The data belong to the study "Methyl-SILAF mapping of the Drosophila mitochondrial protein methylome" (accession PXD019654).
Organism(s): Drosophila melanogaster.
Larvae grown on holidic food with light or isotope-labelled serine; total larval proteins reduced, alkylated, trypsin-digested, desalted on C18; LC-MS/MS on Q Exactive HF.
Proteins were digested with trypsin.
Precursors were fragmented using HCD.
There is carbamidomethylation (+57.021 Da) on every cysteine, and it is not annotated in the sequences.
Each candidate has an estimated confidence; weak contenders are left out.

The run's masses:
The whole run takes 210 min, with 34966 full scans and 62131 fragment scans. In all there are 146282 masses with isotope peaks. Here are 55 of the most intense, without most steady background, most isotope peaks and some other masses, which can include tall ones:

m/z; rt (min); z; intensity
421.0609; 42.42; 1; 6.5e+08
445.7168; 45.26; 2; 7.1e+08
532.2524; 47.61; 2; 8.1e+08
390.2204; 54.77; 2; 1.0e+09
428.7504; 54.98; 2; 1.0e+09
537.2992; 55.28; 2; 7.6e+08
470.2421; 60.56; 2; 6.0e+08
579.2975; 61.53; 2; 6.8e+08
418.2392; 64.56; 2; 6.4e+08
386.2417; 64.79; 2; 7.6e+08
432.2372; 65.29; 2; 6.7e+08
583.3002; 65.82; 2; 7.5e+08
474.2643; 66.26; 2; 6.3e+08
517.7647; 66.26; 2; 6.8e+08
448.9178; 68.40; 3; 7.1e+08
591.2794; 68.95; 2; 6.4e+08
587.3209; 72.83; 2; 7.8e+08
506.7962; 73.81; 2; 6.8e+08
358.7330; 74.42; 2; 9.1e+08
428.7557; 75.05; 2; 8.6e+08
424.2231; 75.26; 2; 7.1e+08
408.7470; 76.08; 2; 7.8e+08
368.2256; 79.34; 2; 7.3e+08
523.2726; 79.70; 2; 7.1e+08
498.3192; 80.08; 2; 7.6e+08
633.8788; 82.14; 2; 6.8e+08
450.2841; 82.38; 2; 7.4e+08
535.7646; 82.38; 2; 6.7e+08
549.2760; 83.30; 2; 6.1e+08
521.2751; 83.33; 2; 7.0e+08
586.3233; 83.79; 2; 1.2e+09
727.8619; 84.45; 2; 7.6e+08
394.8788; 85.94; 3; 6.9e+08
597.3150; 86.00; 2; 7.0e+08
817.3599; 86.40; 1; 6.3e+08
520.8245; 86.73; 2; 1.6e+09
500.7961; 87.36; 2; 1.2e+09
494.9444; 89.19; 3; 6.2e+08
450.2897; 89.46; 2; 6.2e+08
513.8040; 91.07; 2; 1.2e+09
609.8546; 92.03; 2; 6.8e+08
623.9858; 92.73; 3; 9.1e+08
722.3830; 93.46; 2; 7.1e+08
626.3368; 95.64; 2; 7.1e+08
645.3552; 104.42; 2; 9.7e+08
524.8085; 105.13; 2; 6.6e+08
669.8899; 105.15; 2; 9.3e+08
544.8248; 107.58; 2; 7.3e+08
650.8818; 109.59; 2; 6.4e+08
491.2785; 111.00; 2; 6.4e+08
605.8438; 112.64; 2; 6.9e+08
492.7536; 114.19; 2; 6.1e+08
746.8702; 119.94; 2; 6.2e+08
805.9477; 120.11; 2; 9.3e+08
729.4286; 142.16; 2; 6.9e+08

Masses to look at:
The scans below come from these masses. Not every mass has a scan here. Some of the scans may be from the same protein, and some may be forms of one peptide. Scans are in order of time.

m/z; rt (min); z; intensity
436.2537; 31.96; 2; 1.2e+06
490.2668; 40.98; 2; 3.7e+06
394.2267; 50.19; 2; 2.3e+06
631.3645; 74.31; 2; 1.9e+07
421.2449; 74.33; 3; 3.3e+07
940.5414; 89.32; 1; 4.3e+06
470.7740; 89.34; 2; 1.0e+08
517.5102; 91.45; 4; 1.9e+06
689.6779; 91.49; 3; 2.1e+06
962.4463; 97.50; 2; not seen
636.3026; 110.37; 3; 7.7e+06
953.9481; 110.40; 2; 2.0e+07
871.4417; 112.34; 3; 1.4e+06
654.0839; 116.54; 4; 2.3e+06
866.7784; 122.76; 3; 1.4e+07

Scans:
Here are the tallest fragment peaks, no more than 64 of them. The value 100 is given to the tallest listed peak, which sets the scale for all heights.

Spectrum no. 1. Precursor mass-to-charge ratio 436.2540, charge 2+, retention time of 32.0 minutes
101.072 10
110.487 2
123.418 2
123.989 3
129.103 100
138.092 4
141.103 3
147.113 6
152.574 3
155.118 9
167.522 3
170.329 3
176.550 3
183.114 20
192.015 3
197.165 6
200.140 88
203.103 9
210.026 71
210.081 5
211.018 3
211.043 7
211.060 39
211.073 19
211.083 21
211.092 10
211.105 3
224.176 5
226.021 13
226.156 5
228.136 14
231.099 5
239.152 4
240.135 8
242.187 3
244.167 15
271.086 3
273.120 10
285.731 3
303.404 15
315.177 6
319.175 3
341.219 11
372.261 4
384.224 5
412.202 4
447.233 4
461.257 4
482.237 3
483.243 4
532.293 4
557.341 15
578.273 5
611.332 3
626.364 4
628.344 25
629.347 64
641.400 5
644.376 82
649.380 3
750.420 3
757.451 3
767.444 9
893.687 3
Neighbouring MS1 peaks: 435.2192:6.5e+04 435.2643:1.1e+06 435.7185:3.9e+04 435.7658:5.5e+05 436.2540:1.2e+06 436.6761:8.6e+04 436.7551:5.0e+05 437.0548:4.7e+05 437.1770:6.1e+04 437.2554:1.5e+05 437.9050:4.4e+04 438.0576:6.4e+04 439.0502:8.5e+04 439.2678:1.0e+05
Call: NLSGQKPK
Estimated probability: 0.99
From: Ferrochelatase, mitochondrial (FeCh, Q9V9S8)
Peak labels: Q immonium (101.07), y1-H2O (129.10), y1 (147.11), a2 (200.14), b2-NH3 (211.11), y2-H2O (226.16), b2 (228.14), y2 (244.17), SGQ internal (273.12), y3 (372.26), b5-H2O (482.24), y5 (557.34), y6-H2O (626.36), b6 (628.34), y6 (644.38), y7 (757.45)

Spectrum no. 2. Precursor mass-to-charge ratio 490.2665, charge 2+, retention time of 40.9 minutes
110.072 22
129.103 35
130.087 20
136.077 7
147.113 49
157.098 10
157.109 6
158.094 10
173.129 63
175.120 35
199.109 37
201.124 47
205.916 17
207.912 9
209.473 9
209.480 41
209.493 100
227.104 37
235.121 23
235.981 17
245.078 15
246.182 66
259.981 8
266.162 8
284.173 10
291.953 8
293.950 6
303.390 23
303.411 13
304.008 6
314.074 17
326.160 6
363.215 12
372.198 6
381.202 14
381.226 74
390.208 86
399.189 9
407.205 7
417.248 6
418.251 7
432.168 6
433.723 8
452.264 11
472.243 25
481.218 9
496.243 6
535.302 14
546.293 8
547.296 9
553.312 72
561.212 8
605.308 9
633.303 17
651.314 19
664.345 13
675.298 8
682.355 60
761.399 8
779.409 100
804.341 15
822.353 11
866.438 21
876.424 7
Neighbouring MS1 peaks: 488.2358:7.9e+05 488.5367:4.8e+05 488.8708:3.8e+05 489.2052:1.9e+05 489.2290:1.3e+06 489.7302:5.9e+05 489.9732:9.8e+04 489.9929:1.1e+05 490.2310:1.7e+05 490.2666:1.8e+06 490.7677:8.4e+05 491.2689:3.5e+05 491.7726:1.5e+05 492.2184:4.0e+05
Call: ISPETAPHK
Estimated probability: 0.99
From: Ferrochelatase, mitochondrial (FeCh, Q9V9S8)
Peak labels: H immonium (110.07), y1-H2O (129.10), y1-NH3 (130.09), y1 (147.11), a2 (173.13), PE-CO internal (199.11), b2 (201.12), PE internal (227.10), PH internal (235.12), y2-H2O (266.16), y2 (284.17), y3-H2O (363.22), y7-H2O^2+ (381.20), y3 (381.23), y7^2+ (390.21), PETA internal (399.19), TAPH internal (407.21), y8^2+ (433.72), y4 (452.26), PETAP internal (496.24), y5-H2O (535.30), y5 (553.31), PETAPH internal (633.30), y6-H2O (664.35), y6 (682.36), y7-H2O (761.40), y7 (779.41), y8 (866.44)
Probable second peptide in the scan: RCDELER, 2+, precursor 489.23. Ions: y1 (175.12), y3 (417.25), b3 (432.17), y4 (546.29), b4 (561.21)

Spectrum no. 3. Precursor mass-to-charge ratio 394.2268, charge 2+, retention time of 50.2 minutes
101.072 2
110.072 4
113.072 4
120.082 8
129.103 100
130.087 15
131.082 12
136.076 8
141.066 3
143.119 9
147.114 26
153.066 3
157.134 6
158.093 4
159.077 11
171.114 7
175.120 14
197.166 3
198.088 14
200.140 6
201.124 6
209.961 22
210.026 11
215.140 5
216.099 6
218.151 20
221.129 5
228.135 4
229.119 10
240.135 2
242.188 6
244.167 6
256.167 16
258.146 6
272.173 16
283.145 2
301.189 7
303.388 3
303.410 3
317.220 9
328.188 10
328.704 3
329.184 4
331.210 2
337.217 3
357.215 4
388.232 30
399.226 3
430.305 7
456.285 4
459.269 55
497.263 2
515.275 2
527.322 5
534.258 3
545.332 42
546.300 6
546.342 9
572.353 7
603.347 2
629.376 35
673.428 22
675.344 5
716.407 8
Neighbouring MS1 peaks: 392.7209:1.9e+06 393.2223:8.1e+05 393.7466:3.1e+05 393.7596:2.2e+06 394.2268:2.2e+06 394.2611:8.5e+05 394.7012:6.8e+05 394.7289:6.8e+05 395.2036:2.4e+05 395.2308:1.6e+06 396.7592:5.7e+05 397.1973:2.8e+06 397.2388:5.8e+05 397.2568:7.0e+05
Call: ASGLAGGVR
Estimated probability: 0.99
From: Ferrochelatase, mitochondrial (FeCh, Q9V9S8)
Peak labels: a2 (131.08), b2-H2O (141.07), y1-NH3 (158.09), b2 (159.08), y1 (175.12), b3-H2O (198.09), b3 (216.10), SGL-H2O internal (240.14), SGL internal (258.15), a4 (301.19), b4 (329.18), y3 (331.21), y4 (388.23), y5 (459.27), y6 (572.35), y7 (629.38), y8 (716.41)

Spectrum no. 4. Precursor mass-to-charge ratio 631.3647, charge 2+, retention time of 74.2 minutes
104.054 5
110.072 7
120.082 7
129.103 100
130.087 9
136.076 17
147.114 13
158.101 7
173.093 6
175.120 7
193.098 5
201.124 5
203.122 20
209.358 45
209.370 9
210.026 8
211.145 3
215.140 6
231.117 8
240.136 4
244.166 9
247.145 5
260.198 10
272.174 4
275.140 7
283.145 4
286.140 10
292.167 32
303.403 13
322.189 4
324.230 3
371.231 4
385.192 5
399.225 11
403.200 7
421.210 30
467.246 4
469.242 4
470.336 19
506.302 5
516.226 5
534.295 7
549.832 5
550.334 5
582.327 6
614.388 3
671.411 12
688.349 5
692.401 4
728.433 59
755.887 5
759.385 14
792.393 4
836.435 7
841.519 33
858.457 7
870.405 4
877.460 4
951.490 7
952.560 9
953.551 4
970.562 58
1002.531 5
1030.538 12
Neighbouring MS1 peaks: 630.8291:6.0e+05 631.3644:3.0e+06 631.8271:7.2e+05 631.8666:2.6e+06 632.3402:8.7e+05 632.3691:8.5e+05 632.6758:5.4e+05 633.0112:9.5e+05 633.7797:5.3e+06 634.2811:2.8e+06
Call: YKEIGGGSPILK
Estimated probability: 0.99
From: Ferrochelatase, mitochondrial (FeCh, Q9V9S8)
Peak labels: y1-H2O (129.10), y1-NH3 (130.09), Y immonium (136.08), y1 (147.11), PI internal (211.15), y2 (260.20), b2-NH3 (275.14), b2 (292.17), PIL internal (324.23), KEI internal (371.23), b3-H2O (403.20), b3 (421.21), y4 (470.34), a4 (506.30), b4 (534.30), y11^2+ (549.83), y11^2+ isotope (550.33), y6 (614.39), y7 (671.41), y8 (728.43), b8 (792.39), y9 (841.52), y10 (970.56), b10 (1002.53)

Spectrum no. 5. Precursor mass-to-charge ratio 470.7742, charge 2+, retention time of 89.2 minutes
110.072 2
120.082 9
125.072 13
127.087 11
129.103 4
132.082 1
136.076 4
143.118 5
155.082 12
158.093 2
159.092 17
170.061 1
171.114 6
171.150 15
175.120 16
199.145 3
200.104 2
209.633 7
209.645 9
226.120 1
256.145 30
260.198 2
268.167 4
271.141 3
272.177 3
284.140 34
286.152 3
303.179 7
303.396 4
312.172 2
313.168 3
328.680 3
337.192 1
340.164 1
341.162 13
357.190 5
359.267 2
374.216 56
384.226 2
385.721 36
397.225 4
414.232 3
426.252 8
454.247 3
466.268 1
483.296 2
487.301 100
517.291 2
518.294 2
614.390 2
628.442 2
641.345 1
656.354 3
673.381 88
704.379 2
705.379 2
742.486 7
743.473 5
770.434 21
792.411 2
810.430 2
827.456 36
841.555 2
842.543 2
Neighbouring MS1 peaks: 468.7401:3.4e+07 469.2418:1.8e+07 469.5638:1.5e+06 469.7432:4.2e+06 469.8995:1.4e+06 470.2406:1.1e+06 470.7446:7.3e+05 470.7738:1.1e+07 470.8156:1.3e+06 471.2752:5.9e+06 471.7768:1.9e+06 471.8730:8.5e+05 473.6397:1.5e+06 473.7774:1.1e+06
Call: LGPWIAQR
Estimated probability: 0.99
From: Ferrochelatase, mitochondrial (FeCh, Q9V9S8)
Peak labels: GP-CO internal (127.09), a2 (143.12), GP internal (155.08), y1-NH3 (158.09), W immonium (159.09), b2 (171.11), y1 (175.12), AQ internal (200.10), PW-CO internal (256.15), b3 (268.17), PW internal (284.14), y2-NH3 (286.15), y2 (303.18), y5-NH3^2+ (328.68), y5^2+ (337.19), GPW internal (341.16), y3-NH3 (357.19), y3 (374.22), y6^2+ (385.72), PWI internal (397.23), y7^2+ (414.23), a4 (426.25), b4 (454.25), y4 (487.30), y5-NH3 (656.35), y5 (673.38), y6 (770.43), y7-NH3 (810.43), y7 (827.46)
Probable second peptide in the scan: VVNGVLVIK, 2+, precursor 470.82. Ions: b2 (199.15), y2 (260.20), y3 (359.27), y6 (628.44), y7 (742.49), y8 (841.56)

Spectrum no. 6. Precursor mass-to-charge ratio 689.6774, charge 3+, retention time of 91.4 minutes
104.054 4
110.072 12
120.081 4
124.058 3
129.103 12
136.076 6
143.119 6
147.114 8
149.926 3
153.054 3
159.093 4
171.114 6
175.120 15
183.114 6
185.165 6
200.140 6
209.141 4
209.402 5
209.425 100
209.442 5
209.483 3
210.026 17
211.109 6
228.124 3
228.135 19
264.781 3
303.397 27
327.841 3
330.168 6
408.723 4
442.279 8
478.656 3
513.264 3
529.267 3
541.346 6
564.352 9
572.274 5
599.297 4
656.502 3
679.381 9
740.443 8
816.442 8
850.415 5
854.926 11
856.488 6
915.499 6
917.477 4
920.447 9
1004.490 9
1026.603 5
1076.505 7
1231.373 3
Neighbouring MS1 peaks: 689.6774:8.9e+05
Call: LNMGGPTHTDQVHDYLLR
Estimated probability: 0.90
From: Ferrochelatase, mitochondrial (FeCh, Q9V9S8)
Peak labels: M immonium (104.05), H immonium (110.07), Y immonium (136.08), y1 (175.12), a2 (200.14), b2-NH3 (211.11), b2 (228.14), y6^2+ (408.72), y4 (564.35), y5 (679.38), y6 (816.44), y15^2+ (854.93), y7 (915.50), y16^2+ (920.45)

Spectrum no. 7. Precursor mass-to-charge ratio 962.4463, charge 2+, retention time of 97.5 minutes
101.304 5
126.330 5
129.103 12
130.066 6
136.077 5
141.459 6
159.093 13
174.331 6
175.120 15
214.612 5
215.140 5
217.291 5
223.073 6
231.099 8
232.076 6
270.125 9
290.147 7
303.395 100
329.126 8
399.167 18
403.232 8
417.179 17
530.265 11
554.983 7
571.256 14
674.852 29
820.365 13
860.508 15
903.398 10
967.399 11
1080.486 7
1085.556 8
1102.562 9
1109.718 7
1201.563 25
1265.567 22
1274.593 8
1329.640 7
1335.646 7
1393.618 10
Call: WTELQGQLM(ox)CEQLDR with an M+1 precursor
Estimated probability: 0.99
From: Ferrochelatase, mitochondrial (FeCh, Q9V9S8)
Peak labels: W immonium (159.09), y1 (175.12), b2-H2O (270.13), y2 (290.15), b3-H2O (399.17), y3 (403.23), b3 (417.18), b4 (530.27), y6 (820.37), y7-CH4SO (903.40), y7 (967.40), y8 (1080.49), y10-CH4SO (1201.56), y10 (1265.57), y11 (1393.62)

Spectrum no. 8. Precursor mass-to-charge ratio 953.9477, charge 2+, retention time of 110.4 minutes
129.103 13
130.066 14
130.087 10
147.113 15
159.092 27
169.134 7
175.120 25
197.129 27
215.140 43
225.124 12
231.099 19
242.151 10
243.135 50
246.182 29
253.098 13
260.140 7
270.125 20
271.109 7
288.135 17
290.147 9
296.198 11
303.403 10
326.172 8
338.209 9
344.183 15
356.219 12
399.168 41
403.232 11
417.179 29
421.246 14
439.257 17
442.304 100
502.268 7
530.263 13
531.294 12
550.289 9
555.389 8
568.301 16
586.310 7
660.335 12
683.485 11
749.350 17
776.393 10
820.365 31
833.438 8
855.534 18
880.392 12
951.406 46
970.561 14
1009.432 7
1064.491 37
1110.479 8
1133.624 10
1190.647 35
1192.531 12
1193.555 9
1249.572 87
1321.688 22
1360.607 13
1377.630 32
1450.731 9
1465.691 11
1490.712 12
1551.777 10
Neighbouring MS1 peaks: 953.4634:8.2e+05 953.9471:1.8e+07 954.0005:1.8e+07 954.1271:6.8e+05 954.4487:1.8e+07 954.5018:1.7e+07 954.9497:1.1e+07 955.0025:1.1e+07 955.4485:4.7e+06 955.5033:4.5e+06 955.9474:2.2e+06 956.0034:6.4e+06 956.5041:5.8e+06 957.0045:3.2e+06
Call: WTELQGQLMCEQLDR
Estimated probability: 0.99
From: Ferrochelatase, mitochondrial (FeCh, Q9V9S8)
Peak labels: W immonium (159.09), y1 (175.12), EL-CO internal (215.14), EL-H2O internal (225.12), TE internal (231.10), LQ internal (242.15), EL internal (243.14), a2 (260.14), b2-H2O (270.13), b2 (288.14), y2 (290.15), TEL-H2O internal (326.17), TEL internal (344.18), b3-H2O (399.17), y3 (403.23), b3 (417.18), a4 (502.27), b4 (530.26), y4 (531.29), y5 (660.34), y6 (820.37), y7 (951.41), y8 (1064.49), y10 (1249.57), y11-NH3 (1360.61), y11 (1377.63), y12 (1490.71)

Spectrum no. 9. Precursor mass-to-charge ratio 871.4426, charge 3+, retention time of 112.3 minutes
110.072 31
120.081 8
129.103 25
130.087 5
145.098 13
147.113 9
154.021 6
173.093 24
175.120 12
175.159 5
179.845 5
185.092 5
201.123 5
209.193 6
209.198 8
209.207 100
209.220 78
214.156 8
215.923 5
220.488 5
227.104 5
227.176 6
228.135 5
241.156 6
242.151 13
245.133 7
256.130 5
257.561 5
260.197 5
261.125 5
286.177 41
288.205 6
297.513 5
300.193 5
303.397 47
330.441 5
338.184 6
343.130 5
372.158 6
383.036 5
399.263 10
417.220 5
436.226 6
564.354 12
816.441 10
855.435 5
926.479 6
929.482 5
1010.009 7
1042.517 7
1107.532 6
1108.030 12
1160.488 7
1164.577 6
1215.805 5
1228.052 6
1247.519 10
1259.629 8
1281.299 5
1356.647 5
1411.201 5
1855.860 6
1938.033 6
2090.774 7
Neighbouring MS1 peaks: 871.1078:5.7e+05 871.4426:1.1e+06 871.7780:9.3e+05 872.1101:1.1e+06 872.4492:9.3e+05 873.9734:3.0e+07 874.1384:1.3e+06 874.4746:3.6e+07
Against scan 6, the neutral mass is about 545.30 Da heavier. Shared peaks include that scan's y1, y4 and y6.
Call: TAILMLNM(ox)GGPTHTDQVHDYLLR
Estimated probability: 0.60
Other possibilities: TAILM(ox)LNMGGPTHTDQVHDYLLR (prob. 0.30)
The doubt is over which residue is modified.
From: Ferrochelatase, mitochondrial (FeCh, Q9V9S8)
Peak labels for the leading candidate: H immonium (110.07), a2 (145.10), b2 (173.09), y1 (175.12), GPT internal (256.13), b3 (286.18), y2 (288.21), b4 (399.26), y4 (564.35), y6 (816.44), y19^2+ (1107.53), y19^2+ isotope (1108.03)

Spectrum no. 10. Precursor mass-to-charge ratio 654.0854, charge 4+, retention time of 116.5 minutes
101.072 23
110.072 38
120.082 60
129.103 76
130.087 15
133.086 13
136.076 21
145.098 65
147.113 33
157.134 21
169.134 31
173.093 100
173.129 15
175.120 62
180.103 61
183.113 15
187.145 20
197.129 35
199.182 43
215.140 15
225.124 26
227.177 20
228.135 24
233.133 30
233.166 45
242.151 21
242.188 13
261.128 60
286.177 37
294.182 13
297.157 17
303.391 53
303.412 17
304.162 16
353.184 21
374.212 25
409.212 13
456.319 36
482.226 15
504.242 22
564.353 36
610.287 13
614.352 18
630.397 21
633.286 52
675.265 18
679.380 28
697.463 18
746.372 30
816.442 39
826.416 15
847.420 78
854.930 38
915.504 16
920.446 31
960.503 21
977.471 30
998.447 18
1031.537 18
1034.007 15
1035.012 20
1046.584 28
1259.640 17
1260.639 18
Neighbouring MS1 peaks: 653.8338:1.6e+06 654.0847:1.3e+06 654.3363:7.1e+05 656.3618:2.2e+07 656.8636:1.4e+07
Call: TAILM(ox)LNMGGPTHTDQVHDYLLR with an M+1 precursor
Estimated probability: 0.98
From: Ferrochelatase, mitochondrial (FeCh, Q9V9S8)
Peak labels: Q immonium (101.07), H immonium (110.07), Y immonium (136.08), a2 (145.10), b2 (173.09), y1 (175.12), b3 (286.18), ILM(ox) internal (374.21), y4 (564.35), y5 (679.38), y6 (816.44), y14^2+ (826.42), y15^2+ (854.93), y7 (915.50), y16^2+ (920.45), y17^2+ (977.47), y18^2+ (1034.01), y10 (1259.64), y10 isotope (1260.64)

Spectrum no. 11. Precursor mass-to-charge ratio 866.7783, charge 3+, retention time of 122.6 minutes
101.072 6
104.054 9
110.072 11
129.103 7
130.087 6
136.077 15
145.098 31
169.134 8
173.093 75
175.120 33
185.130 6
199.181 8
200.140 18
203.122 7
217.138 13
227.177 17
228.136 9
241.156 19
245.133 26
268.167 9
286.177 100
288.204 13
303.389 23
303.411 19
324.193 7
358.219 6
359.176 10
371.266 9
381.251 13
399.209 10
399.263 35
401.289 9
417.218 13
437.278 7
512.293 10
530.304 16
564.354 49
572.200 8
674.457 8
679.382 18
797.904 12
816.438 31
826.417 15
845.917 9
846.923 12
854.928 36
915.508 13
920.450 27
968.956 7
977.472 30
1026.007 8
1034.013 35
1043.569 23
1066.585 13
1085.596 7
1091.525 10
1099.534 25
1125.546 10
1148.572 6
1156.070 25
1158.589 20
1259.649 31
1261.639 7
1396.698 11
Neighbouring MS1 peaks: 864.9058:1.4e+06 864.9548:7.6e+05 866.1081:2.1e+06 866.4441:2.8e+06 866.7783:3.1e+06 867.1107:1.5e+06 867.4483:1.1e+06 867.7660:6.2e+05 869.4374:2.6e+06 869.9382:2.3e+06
Call: TAILMLNMGGPTHTDQVHDYLLR with an M+2 precursor
Estimated probability: 0.99
From: Ferrochelatase, mitochondrial (FeCh, Q9V9S8)
Peak labels: Q immonium (101.07), M immonium (104.05), H immonium (110.07), Y immonium (136.08), a2 (145.10), b2 (173.09), y1 (175.12), AI internal (185.13), IL-CO internal (199.18), LN-CO internal (200.14), LM-CO internal (217.14), IL internal (227.18), LN internal (228.14), LM internal (245.13), b3-H2O (268.17), b3 (286.18), y2 (288.20), ILM internal (358.22), MLN internal (359.18), a4 (371.27), b4-H2O (381.25), b4 (399.26), y3 (401.29), b5-H2O (512.29), b5 (530.30), y4 (564.35), y5 (679.38), y13^2+ (797.90), y6 (816.44), y14^2+ (826.42), y15-H2O^2+ (845.92), y15^2+ (854.93), y7 (915.51), y16^2+ (920.45), y17-NH3^2+ (968.96), y17^2+ (977.47), y18^2+ (1034.01), y8 (1043.57), y19^2+ (1099.53), y20^2+ (1156.07), y9 (1158.59), y10 (1259.65), y11 (1396.70)

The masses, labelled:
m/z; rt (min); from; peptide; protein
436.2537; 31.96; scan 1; NLSGQKPK; FeCh
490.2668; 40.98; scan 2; ISPETAPHK; FeCh
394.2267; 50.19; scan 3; ASGLAGGVR; FeCh
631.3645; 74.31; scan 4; YKEIGGGSPILK; FeCh
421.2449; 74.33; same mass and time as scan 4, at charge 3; YKEIGGGSPILK; FeCh
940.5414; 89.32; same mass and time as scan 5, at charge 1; LGPWIAQR; FeCh
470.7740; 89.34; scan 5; LGPWIAQR; FeCh
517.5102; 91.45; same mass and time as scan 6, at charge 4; LNMGGPTHTDQVHDYLLR; FeCh
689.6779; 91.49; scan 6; LNMGGPTHTDQVHDYLLR; FeCh
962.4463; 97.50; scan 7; WTELQGQLM(ox)CEQLDR with an M+1 precursor; FeCh
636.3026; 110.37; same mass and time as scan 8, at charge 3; WTELQGQLMCEQLDR; FeCh
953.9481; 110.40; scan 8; WTELQGQLMCEQLDR; FeCh
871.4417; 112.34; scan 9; TAILMLNM(ox)GGPTHTDQVHDYLLR (site uncertain); FeCh
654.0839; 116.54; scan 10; TAILM(ox)LNMGGPTHTDQVHDYLLR with an M+1 precursor; FeCh
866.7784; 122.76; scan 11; TAILMLNMGGPTHTDQVHDYLLR with an M+2 precursor; FeCh

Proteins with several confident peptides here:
- Scans 1, 2, 3, 4, 5, 6, 7, 8, 9, 10 and 11: 8 peptides of Ferrochelatase, mitochondrial (FeCh, Q9V9S8). These scans cover residues 12-51, 67-74 and 83-118 of its 384 residues.